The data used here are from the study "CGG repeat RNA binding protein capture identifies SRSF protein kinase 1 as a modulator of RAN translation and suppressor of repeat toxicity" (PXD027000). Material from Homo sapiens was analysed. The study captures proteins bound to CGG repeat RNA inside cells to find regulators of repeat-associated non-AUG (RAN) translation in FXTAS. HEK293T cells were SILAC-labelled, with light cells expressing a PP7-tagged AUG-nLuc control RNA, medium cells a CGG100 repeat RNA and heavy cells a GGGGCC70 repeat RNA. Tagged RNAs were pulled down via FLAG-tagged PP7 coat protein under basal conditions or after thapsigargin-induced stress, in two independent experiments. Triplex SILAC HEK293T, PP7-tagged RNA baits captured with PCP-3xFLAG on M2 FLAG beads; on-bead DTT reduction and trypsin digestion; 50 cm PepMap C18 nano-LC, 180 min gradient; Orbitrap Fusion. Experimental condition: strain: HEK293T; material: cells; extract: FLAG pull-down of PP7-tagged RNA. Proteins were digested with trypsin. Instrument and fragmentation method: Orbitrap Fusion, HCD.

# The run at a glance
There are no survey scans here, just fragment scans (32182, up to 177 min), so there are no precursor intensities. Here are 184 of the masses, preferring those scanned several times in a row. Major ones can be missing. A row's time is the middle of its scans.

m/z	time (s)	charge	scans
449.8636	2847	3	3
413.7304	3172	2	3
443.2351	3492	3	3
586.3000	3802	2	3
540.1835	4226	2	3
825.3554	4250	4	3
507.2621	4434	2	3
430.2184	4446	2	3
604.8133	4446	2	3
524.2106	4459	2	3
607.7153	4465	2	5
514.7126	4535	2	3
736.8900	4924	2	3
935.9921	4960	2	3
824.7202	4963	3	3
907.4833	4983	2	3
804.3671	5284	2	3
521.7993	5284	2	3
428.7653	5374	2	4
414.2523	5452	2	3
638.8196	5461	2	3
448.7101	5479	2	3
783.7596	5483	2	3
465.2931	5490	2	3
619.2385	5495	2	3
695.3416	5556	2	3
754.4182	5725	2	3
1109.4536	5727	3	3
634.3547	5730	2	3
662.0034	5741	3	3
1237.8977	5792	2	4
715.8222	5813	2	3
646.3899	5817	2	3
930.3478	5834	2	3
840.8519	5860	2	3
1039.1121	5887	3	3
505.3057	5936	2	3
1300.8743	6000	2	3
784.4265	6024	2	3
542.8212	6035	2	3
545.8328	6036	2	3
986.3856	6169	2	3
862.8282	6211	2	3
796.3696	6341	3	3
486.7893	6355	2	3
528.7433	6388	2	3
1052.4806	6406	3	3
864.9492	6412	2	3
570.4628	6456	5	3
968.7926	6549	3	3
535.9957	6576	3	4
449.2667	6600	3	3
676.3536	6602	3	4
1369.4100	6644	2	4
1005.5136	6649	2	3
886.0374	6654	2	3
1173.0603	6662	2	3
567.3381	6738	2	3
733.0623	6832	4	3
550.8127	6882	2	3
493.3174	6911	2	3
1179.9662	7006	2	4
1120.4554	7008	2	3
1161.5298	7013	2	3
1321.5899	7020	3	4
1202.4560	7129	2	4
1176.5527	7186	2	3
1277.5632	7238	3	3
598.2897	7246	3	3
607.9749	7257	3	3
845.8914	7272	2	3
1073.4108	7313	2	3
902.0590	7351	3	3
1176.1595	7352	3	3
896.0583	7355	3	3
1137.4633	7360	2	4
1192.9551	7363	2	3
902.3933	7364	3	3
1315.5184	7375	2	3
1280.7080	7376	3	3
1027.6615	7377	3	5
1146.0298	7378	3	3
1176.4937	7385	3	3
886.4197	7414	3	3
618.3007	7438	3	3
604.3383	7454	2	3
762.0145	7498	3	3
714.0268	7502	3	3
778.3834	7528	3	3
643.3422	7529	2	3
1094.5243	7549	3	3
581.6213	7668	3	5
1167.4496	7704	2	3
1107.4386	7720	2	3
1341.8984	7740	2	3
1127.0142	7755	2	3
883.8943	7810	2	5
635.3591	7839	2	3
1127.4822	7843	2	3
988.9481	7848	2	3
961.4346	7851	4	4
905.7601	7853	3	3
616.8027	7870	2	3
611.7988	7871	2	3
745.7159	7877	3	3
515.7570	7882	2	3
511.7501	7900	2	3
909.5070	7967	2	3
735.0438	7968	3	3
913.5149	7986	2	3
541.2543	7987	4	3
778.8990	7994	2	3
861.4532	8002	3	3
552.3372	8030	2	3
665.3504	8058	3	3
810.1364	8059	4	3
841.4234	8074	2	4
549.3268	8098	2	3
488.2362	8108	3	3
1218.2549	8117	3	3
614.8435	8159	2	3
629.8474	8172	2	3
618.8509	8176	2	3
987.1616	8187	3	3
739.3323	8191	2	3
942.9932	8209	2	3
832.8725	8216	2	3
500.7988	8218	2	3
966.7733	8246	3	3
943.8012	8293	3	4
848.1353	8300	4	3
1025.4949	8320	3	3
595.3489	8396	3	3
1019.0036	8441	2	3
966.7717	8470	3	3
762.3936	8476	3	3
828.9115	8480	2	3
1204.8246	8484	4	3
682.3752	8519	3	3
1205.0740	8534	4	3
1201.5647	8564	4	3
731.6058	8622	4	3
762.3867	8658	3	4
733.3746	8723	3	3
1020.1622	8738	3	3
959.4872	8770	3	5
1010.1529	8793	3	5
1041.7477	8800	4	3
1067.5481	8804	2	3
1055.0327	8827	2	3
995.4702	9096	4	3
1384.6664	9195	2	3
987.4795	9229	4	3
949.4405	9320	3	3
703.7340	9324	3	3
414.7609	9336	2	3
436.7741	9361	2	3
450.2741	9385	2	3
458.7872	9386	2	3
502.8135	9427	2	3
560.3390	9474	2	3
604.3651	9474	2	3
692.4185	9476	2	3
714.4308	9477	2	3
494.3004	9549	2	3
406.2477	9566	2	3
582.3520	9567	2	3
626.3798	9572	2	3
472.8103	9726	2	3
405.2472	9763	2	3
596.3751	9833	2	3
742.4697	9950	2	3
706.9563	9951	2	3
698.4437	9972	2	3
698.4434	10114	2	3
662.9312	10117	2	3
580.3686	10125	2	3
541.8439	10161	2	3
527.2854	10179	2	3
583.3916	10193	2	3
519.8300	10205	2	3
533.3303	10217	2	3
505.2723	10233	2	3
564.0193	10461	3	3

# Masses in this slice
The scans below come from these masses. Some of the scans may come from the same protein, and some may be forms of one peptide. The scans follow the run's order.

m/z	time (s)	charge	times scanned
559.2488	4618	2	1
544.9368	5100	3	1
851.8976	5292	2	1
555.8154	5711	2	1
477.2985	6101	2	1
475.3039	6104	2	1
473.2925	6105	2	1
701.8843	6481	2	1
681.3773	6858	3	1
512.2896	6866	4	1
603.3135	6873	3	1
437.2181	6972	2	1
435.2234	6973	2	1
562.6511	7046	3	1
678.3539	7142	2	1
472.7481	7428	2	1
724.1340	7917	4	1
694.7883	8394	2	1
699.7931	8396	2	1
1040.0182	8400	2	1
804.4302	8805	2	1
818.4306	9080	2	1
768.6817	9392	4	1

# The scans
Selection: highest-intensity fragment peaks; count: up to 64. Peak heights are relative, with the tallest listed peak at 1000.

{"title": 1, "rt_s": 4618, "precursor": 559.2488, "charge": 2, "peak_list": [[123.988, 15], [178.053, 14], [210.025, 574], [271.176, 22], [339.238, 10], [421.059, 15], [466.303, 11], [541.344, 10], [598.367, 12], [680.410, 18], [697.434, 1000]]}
Peptide: unassigned

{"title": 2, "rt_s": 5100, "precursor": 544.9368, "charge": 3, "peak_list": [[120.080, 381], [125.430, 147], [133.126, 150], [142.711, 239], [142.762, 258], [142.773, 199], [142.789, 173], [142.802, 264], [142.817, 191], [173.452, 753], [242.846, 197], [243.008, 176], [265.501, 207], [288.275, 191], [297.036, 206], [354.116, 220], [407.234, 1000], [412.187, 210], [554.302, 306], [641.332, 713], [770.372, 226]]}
Peptide: K(+4)TEELEEESFPER(+6)
Assignment confidence: 0.90
Marked peaks: imm. F = 120.080; y3 = 407.234; y4 = 554.302; y5 = 641.332; y6 = 770.372

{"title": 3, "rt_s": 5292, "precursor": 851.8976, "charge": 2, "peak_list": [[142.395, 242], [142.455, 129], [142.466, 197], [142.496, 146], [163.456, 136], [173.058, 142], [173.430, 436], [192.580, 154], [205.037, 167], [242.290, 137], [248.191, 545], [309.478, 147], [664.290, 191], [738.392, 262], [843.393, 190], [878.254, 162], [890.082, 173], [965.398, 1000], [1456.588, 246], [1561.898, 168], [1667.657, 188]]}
Peptide: NR(+6)EEEWDPEYTPK(+4)
Assignment confidence: 0.45
Marked peaks: y2 = 248.191; b5 = 664.290; y6 = 738.392; precursor-NH3 2+ = 843.393; b7 = 965.398

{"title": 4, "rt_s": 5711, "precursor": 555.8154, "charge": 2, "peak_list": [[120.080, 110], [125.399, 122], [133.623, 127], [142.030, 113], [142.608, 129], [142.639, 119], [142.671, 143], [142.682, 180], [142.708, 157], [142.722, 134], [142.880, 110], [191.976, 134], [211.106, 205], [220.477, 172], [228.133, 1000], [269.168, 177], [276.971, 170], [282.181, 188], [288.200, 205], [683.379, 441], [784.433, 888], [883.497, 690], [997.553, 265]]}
Peptide: LNVTDSVINK(+8)
Assignment confidence: 0.99
Marked peaks: b2-NH3 = 211.106; b2 = 228.133; y2 = 269.168; y6 = 683.379; y7 = 784.433; y8 = 883.497; y9 = 997.553

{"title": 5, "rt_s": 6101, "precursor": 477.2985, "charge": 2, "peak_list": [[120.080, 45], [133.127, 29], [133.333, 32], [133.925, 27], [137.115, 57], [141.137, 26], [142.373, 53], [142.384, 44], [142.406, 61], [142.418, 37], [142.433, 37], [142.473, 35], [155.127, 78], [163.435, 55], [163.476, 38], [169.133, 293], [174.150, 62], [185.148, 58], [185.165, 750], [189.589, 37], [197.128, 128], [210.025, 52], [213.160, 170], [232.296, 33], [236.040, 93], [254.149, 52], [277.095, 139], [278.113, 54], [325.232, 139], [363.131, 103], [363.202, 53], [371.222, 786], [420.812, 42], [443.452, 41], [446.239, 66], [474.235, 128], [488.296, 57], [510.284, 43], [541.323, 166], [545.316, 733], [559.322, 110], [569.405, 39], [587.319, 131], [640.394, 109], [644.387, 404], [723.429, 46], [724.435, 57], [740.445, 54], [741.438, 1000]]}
Peptide: LVPVGYGIK(+8)
Assignment confidence: 0.99
Marked peaks: y1-H2O = 137.115; y1 = 155.127; int. VP-CO = 169.133; a2 = 185.165; int. VP = 197.128; b2 = 213.160; int. PVG = 254.149; int. GYG = 278.113; y3 = 325.232; y7 2+ = 371.222; int. PVGYG = 474.235; y4 = 488.296; y5 = 545.316; int. PVGYGI = 587.319; y6 = 644.387; y7 = 741.438

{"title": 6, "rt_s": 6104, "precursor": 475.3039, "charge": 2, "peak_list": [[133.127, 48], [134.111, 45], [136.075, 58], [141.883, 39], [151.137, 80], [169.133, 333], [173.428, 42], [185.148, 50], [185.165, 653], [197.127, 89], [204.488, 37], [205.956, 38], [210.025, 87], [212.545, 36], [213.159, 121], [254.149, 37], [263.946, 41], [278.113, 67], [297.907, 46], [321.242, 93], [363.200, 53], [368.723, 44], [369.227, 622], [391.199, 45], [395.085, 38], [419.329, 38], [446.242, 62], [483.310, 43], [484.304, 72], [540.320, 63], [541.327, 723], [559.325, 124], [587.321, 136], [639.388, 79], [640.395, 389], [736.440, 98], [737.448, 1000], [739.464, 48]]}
Relative to scan 5, the neutral mass is about 3.99 Da lighter. The peaks in common include scan 5's b2. Moved by the same mass: scan 5's y1 to 151.137, y3 to 321.242, y4 to 484.304, y5 to 541.327, y6 to 640.395.
Peptide: LVPVGYGIK(+4)
Assignment confidence: 0.99
Marked peaks: y1-H2O = 133.127; y1-NH3 = 134.111; imm. Y = 136.075; y1 = 151.137; int. VP-CO = 169.133; a2 = 185.165; int. VP = 197.127; b2 = 213.159; int. PVG = 254.149; int. GYG = 278.113; y3 = 321.242; y7 2+ = 369.227; int. GYGI = 391.199; y4 = 484.304; y5 = 541.327; int. PVGYGI = 587.321; y6 = 640.395; y7 = 737.448

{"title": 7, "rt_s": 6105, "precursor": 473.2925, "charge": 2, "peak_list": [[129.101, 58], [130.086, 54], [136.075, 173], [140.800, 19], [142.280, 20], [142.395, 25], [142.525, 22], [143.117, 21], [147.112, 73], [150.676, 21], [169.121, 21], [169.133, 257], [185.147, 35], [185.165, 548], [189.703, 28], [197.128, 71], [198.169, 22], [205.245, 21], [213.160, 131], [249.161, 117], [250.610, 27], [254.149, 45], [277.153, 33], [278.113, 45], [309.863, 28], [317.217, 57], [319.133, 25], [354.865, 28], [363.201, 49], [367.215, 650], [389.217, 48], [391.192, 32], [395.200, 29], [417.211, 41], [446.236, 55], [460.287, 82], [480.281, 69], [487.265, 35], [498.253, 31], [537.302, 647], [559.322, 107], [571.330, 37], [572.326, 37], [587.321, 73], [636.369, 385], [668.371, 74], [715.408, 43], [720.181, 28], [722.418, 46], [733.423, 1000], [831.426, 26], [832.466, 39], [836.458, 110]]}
Against scan 6, the neutral mass is about 4.02 Da lighter. Shared peaks include that scan's b2. Moved by the same mass: that scan's y1 to 147.112, y3 to 317.217, y4 to 480.281, y5 to 537.302, y6 to 636.369.
Peptide: LVPVGYGIK
Assignment confidence: 0.99
Marked peaks: y1-H2O = 129.101; y1-NH3 = 130.086; imm. Y = 136.075; y1 = 147.112; int. VP-CO = 169.133; a2 = 185.165; int. VP = 197.128; b2 = 213.160; int. PVG = 254.149; int. GYG = 278.113; y3 = 317.217; y7 2+ = 367.215; int. PVGY = 417.211; y4 = 480.281; y5 = 537.302; int. PVGYGI = 587.321; y6 = 636.369; b7-H2O = 668.371; y7 = 733.423

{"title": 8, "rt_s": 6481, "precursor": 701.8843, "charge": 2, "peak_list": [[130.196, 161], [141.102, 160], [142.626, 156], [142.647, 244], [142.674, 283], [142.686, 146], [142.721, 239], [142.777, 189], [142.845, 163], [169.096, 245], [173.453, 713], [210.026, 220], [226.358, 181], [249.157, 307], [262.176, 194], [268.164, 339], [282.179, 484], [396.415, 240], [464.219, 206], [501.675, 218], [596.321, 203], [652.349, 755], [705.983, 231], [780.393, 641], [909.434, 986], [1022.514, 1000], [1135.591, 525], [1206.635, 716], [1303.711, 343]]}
Peptide: VPALLENQVEER(+6)
Assignment confidence: 0.99
Marked peaks: int. PA-CO = 141.102; int. PA = 169.096; b3 = 268.164; int. PAL = 282.179; y11 2+ = 652.349; y6 = 780.393; y7 = 909.434; y8 = 1022.514; y9 = 1135.591; y10 = 1206.635

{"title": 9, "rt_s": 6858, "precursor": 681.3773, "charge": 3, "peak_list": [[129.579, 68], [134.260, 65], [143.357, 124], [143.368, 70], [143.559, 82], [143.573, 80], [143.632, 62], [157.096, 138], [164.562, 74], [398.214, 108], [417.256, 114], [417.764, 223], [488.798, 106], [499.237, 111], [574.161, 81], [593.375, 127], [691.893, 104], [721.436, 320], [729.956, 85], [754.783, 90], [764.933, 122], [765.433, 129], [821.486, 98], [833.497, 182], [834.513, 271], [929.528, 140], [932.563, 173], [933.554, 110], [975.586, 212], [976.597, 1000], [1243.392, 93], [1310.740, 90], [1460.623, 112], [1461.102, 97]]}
Peptide: SPSELFAQHIVTIVHHVK
Assignment confidence: 0.90
Marked peaks: a2 = 157.096; y7 2+ = 417.256; b9 2+ = 499.237; y13 2+ = 764.933; y13 2+ 13C = 765.433; y14 2+ = 821.486; y7 = 833.497; y16 2+ = 929.528; y8 = 932.563

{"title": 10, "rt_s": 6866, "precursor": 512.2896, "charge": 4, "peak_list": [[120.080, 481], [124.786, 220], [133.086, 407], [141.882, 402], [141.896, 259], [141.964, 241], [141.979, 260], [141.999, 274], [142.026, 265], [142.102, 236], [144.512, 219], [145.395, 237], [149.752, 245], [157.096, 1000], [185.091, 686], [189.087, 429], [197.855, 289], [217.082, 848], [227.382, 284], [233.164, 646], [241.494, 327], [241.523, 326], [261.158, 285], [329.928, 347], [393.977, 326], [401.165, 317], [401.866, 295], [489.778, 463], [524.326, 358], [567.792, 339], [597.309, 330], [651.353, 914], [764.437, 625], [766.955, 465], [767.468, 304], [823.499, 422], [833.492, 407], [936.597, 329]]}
Against scan 9, the neutral mass is about 4.02 Da heavier. Shifted by that mass, divided by the ion's charge: scan 9's y8 to 936.597, y13 2+ to 766.955, y14 2+ to 823.499.
Peptide: SPSELFAQHIVTIVHHVK(+4)
Assignment confidence: 0.70
Marked peaks: imm. F = 120.080; a2 = 157.096; b2 = 185.091; b4 = 401.165; y4 = 524.326; y13 2+ = 766.955; y14 2+ = 823.499; y8 = 936.597

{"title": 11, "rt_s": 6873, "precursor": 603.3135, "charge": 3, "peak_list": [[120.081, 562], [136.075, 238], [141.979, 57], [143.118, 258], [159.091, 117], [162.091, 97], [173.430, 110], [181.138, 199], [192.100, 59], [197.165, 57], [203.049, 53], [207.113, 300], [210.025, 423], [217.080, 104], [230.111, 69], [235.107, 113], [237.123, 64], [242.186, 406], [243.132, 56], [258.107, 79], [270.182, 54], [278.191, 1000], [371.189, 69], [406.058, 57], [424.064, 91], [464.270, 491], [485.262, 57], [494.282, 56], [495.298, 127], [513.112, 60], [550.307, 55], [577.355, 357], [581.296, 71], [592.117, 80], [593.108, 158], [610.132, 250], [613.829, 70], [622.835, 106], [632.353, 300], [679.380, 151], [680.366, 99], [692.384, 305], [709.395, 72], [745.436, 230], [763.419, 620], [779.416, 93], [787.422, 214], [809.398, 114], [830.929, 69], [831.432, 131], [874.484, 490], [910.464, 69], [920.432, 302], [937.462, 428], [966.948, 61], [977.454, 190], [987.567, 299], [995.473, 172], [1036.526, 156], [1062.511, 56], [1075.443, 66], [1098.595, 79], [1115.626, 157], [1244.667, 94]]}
Peptide: FSSELEQIELHNSIR(+6)
Assignment confidence: 0.99
Marked peaks: imm. F = 120.081; y1 = 181.138; a2 = 207.113; b2 = 235.107; int. LEQ = 371.189; y8 2+ = 494.282; y4 = 495.298; y10-H2O 2+ = 613.829; y10 2+ = 622.835; y5 = 632.353; y11 2+ = 679.380; y6 = 745.436; y13 2+ = 787.422; y14 2+ = 830.929; y14 2+ 13C = 831.432; y7 = 874.484; y8 = 987.567; y9-NH3 = 1098.595; y9 = 1115.626; y10 = 1244.667

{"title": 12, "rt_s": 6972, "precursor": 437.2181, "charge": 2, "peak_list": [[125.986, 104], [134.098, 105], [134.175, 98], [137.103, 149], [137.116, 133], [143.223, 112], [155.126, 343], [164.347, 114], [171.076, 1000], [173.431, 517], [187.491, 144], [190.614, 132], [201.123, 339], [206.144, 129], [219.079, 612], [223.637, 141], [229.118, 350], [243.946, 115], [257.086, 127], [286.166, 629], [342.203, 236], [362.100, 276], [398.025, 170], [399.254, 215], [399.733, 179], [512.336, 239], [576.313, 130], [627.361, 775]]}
Peptide: DMDIIMK(+8)
Assignment confidence: 0.99
Marked peaks: y1-H2O = 137.116; y1 = 155.126; int. DI-CO = 201.123; a2 = 219.079; int. DI = 229.118; y2 = 286.166; int. DII = 342.203; b3 = 362.100; y3 = 399.254; y4 = 512.336; y5 = 627.361

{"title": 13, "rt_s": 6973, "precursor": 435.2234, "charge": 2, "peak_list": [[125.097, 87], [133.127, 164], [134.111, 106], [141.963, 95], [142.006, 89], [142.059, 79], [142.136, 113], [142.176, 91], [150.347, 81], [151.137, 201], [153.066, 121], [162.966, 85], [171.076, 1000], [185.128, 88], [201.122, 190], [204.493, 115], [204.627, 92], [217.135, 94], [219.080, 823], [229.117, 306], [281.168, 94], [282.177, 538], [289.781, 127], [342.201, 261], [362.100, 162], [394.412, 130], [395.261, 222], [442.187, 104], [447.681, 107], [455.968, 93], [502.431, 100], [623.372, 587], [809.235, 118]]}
Against scan 12, this peptide measures about 3.99 Da lighter. Recurring here: that scan's b3. Moved by the same mass: scan 12's y1 to 151.137, y2 to 282.177, y3 to 395.261, y5 to 623.372.
Peptide: DMDIIMK(+4)
Assignment confidence: 0.99
Marked peaks: y1-H2O = 133.127; y1-NH3 = 134.111; y1 = 151.137; a2 = 219.080; y2 = 282.177; int. DII = 342.201; b3 = 362.100; y3 = 395.261; y5 = 623.372

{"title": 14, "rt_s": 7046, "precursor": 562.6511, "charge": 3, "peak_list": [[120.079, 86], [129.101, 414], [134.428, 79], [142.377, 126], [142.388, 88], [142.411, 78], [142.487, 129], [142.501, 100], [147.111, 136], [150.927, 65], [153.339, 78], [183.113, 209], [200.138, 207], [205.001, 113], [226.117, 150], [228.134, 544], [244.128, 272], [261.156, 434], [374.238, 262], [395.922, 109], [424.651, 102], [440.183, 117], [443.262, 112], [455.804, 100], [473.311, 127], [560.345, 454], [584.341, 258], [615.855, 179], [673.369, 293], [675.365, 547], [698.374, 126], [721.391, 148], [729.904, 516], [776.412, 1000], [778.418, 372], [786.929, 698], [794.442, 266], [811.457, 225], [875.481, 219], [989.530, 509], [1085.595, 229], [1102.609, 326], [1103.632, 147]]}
Peptide: INLDKLNVTDSVINK
Assignment confidence: 0.99
Marked peaks: y1-H2O = 129.101; y1 = 147.111; a2 = 200.138; b2 = 228.134; y2-NH3 = 244.128; y2 = 261.156; y3 = 374.238; y4 = 473.311; y5 = 560.345; b5 = 584.341; y11 2+ = 615.855; y12 2+ = 673.369; y6 = 675.365; y13-NH3 2+ = 721.391; y13 2+ = 729.904; y7 = 776.412; y14-NH3 2+ = 778.418; y14 2+ = 786.929; b7-NH3 = 794.442; b7 = 811.457; y8 = 875.481; y9 = 989.530; y10-NH3 = 1085.595; y10 = 1102.609

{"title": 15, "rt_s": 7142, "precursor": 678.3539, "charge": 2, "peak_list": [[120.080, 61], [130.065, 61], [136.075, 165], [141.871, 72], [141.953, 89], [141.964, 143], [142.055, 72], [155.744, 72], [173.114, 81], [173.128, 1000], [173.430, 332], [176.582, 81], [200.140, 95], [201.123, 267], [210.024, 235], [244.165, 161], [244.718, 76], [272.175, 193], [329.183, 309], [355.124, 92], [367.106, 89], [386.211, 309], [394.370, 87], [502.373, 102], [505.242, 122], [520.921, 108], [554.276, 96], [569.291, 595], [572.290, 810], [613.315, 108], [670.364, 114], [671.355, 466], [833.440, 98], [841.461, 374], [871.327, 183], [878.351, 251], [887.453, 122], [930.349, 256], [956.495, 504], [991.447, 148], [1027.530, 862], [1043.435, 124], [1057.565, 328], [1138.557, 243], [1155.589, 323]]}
Peptide: SIQADGLVWGSSK(+8)
Assignment confidence: 0.99
Marked peaks: a2 = 173.128; b2 = 201.123; b3 = 329.183; y4 = 386.211; y5-H2O = 554.276; y11-H2O 2+ = 569.291; y5 = 572.290; y6 = 671.355; y8 = 841.461; y9 = 956.495; b10 = 1027.530; y11-NH3 = 1138.557; y11 = 1155.589

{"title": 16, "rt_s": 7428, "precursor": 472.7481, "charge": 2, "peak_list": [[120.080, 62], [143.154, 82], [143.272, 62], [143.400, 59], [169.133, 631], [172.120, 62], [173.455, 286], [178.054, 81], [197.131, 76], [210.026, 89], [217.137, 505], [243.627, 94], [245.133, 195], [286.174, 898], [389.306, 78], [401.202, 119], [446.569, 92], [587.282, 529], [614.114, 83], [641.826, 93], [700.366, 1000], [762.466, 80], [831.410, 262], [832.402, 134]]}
Peptide: LMIWDTR(+10)
Assignment confidence: 0.95
Marked peaks: a2 = 217.137; b2 = 245.133; y2 = 286.174; y3 = 401.202; y4 = 587.282; y5 = 700.366; y6 = 831.410

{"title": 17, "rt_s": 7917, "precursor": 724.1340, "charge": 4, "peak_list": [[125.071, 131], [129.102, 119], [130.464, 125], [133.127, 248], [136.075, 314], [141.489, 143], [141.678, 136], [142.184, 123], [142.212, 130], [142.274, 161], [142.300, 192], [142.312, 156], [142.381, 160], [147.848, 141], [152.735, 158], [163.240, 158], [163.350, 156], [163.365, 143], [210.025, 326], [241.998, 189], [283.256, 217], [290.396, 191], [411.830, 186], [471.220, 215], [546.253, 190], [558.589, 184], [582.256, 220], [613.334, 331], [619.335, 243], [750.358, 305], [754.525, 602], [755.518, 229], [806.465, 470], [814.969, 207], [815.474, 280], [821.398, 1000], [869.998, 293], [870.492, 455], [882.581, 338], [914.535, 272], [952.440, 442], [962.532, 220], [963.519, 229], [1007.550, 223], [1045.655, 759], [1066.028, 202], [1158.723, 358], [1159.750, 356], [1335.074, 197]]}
Peptide: LK(+4)EEDMAMNAQQDNILYQTVTGLK(+4)K(+4)
Assignment confidence: 0.90
Marked peaks: y1-H2O = 133.127; imm. Y = 136.075; y2 = 283.256; int. QDNI = 471.220; b5 = 619.335; b6 = 750.358; y7 = 754.525; y14-NH3 2+ = 806.465; y14 2+ = 814.969; y14 2+ 13C = 815.474; b7 = 821.398; y15-H2O 2+ = 869.998; y15-NH3 2+ = 870.492; y8 = 882.581; y16 2+ = 914.535; b8 = 952.440; y17-H2O 2+ = 962.532; y9 = 1045.655; y10 = 1158.723

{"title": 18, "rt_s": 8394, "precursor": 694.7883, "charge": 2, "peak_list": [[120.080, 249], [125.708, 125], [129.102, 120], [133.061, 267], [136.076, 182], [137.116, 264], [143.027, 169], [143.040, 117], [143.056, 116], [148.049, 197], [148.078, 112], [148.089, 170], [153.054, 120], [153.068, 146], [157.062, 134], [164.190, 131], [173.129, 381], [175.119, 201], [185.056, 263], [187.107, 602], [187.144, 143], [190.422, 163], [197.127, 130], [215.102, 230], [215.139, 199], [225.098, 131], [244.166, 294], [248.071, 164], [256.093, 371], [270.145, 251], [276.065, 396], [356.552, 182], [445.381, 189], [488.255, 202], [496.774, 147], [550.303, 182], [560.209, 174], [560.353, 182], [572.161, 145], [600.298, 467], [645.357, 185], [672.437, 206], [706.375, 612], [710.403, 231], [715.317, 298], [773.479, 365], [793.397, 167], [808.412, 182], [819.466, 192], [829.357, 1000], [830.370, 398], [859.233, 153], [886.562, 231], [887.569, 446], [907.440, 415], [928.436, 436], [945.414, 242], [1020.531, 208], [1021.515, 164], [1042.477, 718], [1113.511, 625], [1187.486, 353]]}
Peptide: DC(cam)ANVNDFFMR
Assignment confidence: 0.99
Marked peaks: imm. F = 120.080; y1 = 175.119; a2 = 248.071; b2 = 276.065; b5 = 560.209; y4 = 600.298; y5 = 715.317; y6 = 829.357; y7 = 928.436; y8 = 1042.477; y9 = 1113.511

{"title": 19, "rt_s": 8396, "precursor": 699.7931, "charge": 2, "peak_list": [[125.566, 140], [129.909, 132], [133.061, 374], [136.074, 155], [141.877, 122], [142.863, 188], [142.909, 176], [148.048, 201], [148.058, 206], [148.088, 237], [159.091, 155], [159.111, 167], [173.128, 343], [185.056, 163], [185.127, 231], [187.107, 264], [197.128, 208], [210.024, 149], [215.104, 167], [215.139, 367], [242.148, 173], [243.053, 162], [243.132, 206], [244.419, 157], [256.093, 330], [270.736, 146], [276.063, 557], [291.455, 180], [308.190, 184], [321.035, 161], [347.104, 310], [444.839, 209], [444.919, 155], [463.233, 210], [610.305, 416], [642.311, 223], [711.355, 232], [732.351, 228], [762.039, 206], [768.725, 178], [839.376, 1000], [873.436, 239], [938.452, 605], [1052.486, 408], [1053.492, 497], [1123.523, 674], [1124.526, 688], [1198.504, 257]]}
Relative to scan 18, this peptide measures about 10.01 Da heavier. The peaks in common include scan 18's b2. Shifted by that mass: scan 18's y1 to 185.127, y4 to 610.305, y6 to 839.376, y7 to 938.452, y8 to 1052.486.
Peptide: DC(cam)ANVNDFFMR(+10)
Assignment confidence: 0.99
Marked peaks: y1 = 185.127; b2 = 276.063; b3 = 347.104; y3 = 463.233; y4 = 610.305; y6 = 839.376; y7 = 938.452; y8 = 1052.486; y8 13C = 1053.492; y9 = 1123.523; y9 13C = 1124.526

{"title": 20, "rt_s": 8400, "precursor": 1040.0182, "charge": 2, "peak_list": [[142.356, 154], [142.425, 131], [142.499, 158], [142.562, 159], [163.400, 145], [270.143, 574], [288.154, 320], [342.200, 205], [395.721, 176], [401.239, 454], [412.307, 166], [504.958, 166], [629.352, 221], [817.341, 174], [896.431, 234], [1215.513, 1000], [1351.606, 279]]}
Peptide: SSILLDVK(+8)PWDDETDMAK(+8)
Assignment confidence: 0.90
Marked peaks: b3-H2O = 270.143; b3 = 288.154; int. LLD = 342.200; b4 = 401.239; b6 = 629.352; y7 = 817.341; y15 2+ = 896.431; y10 = 1215.513; y11 = 1351.606

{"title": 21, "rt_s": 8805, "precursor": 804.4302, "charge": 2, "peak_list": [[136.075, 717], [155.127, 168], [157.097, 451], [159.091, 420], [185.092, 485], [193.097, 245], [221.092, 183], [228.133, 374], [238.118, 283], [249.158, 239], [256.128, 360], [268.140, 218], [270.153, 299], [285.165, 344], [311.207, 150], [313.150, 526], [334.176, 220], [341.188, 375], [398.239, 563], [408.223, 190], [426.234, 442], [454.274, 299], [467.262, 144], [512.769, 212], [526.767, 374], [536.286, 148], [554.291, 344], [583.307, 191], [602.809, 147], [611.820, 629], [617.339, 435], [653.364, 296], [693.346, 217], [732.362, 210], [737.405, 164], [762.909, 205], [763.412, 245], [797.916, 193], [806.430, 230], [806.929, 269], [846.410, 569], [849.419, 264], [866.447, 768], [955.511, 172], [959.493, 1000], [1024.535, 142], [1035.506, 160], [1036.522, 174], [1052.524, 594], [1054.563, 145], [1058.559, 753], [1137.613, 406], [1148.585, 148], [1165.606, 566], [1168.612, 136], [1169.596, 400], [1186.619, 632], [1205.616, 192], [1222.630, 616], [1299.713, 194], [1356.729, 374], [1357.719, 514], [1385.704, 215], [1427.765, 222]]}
Peptide: SPAGLQVLNDYLADK(+4)
Assignment confidence: 0.80
Marked peaks: imm. Y = 136.075; a2 = 157.097; b2 = 185.092; a3 = 228.133; b3-H2O = 238.118; b3 = 256.128; b4 = 313.150; a5 = 398.239; b5-H2O = 408.223; b5 = 426.234; int. PAGLQ = 467.262; b6-H2O = 536.286; b6 = 554.291; y10-NH3 2+ = 583.307; b7 = 653.364; y9 = 1054.563; y10-NH3 = 1165.606

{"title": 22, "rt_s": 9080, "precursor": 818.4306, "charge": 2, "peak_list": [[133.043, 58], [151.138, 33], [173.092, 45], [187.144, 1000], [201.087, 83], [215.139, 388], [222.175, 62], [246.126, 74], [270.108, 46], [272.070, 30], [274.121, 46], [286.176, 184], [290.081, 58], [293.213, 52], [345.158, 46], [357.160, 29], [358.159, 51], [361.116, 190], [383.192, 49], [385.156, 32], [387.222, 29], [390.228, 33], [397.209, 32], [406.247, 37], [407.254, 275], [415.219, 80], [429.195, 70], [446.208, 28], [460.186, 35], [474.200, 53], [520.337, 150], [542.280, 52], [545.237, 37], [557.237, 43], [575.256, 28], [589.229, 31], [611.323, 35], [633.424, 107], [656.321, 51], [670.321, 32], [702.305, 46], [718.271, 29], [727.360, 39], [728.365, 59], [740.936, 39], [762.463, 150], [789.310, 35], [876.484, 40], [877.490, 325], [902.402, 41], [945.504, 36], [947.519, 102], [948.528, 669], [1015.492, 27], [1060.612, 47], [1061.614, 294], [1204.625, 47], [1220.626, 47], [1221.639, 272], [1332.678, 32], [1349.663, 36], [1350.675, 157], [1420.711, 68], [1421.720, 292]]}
Peptide: TIAEC(cam)LADELINAAK(+4)
Assignment confidence: 0.99
Marked peaks: imm. C(cam) = 133.043; y1 = 151.138; int. AE-CO = 173.092; a2 = 187.144; int. AE = 201.087; b2 = 215.139; y2 = 222.175; int. C(cam)L-CO = 246.126; int. EC(cam)-H2O = 272.070; int. C(cam)L = 274.121; b3 = 286.176; int. EC(cam) = 290.081; y3 = 293.213; int. C(cam)LA = 345.158; int. DEL = 358.159; int. AEC(cam) = 361.116; a4 = 387.222; y4-NH3 = 390.228; b4-H2O = 397.209; y4 = 407.254; b4 = 415.219; int. LADE = 429.195; int. C(cam)LAD = 460.186; int. IAEC(cam) = 474.200; y5 = 520.337; b5-H2O = 557.237; y11 2+ = 611.323; y6 = 633.424; b6-H2O = 670.321; y7 = 762.463; y8 = 877.490; y9 = 948.528; y10 = 1061.614; y11-NH3 = 1204.625; y11 = 1221.639; y12-H2O = 1332.678; y12 = 1350.675; y13 = 1421.720

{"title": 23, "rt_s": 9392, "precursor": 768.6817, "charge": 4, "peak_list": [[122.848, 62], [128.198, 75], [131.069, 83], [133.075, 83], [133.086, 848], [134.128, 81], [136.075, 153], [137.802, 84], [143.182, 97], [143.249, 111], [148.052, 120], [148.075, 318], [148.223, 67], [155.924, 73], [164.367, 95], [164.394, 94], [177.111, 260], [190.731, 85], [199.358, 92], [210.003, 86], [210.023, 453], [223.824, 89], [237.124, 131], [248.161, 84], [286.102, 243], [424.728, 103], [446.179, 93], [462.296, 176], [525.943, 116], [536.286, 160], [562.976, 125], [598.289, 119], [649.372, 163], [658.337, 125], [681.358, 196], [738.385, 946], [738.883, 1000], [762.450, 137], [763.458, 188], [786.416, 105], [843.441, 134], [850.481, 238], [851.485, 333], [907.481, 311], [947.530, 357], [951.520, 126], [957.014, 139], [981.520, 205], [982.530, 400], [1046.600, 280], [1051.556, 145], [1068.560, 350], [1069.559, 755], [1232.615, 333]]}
Peptide: HAFEIIHLLTGENPLQVLVNAIINSGPR(+6)
Assignment confidence: 0.90
Marked peaks: b7 2+ = 424.728; y5 = 536.286; b5 = 598.289; y6 = 649.372; b12 2+ = 681.358; b13 2+ = 738.385; b13 2+ 13C = 738.883; y7 = 762.450; b15 2+ = 843.441; b16 2+ = 907.481; y9 = 947.530; b17 2+ = 957.014; y10 = 1046.600

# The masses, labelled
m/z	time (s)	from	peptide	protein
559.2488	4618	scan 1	no label	-
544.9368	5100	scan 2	K(+4)TEELEEESFPER(+6)	THRAP3
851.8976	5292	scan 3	NR(+6)EEEWDPEYTPK(+4) (only a guess)	THRAP3, if the peptide is right
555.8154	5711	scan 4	LNVTDSVINK(+8)	RIOK1
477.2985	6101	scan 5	LVPVGYGIK(+8)	EEF1B2
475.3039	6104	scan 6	LVPVGYGIK(+4)	EEF1B2
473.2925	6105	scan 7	LVPVGYGIK	EEF1B2
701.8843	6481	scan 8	VPALLENQVEER(+6)	RIOK1
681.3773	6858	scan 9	SPSELFAQHIVTIVHHVK	THRAP3
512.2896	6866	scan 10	SPSELFAQHIVTIVHHVK(+4) (uncertain)	THRAP3, if the peptide is right
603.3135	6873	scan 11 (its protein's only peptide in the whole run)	FSSELEQIELHNSIR(+6)	TMA16 (rests on one peptide)
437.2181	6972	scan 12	DMDIIMK(+8)	RIOK1
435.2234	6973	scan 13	DMDIIMK(+4)	RIOK1
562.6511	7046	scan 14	INLDKLNVTDSVINK	RIOK1
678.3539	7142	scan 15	SIQADGLVWGSSK(+8)	EEF1B2
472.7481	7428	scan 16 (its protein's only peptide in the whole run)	LMIWDTR(+10)	RBBP4 (or a close relative) (rests on one peptide)
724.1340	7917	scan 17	LK(+4)EEDMAMNAQQDNILYQTVTGLK(+4)K(+4)	RIOK1
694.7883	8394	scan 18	DC(cam)ANVNDFFMR	RIOK1
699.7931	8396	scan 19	DC(cam)ANVNDFFMR(+10)	RIOK1
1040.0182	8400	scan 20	SSILLDVK(+8)PWDDETDMAK(+8)	EEF1B2
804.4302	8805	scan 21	SPAGLQVLNDYLADK(+4) (uncertain)	EEF1B2, if the peptide is right
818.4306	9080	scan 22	TIAEC(cam)LADELINAAK(+4)	RPS5
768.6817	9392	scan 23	HAFEIIHLLTGENPLQVLVNAIINSGPR(+6)	RPS5

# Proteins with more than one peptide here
- Scans 2 and 9: 2 peptides of Thyroid hormone receptor-associated protein 3 (THRAP3, Q9Y2W1). These scans cover residues 486-498 and 622-639 of its 955 residues. Scans 3 and 10 may belong here too.
- Scans 4, 8, 12, 13, 14, 17, 18 and 19: 6 peptides of Serine/threonine-protein kinase RIO1 (RIOK1, Q9BRS2). These scans cover residues 120-134, 360-370, 443-474 and 482-493 of its 568 residues.
- Scans 5, 6, 7, 15 and 20: 3 peptides of Elongation factor 1-beta (EEF1B2, P24534). These scans cover residues 140-157 and 164-185 of its 225 residues. Scan 21 may belong here too.
- Scans 22 and 23: 2 peptides of Small ribosomal subunit protein uS7 (RPS5, P46782). These scans cover residues 95-122 and 168-182 of its 204 residues.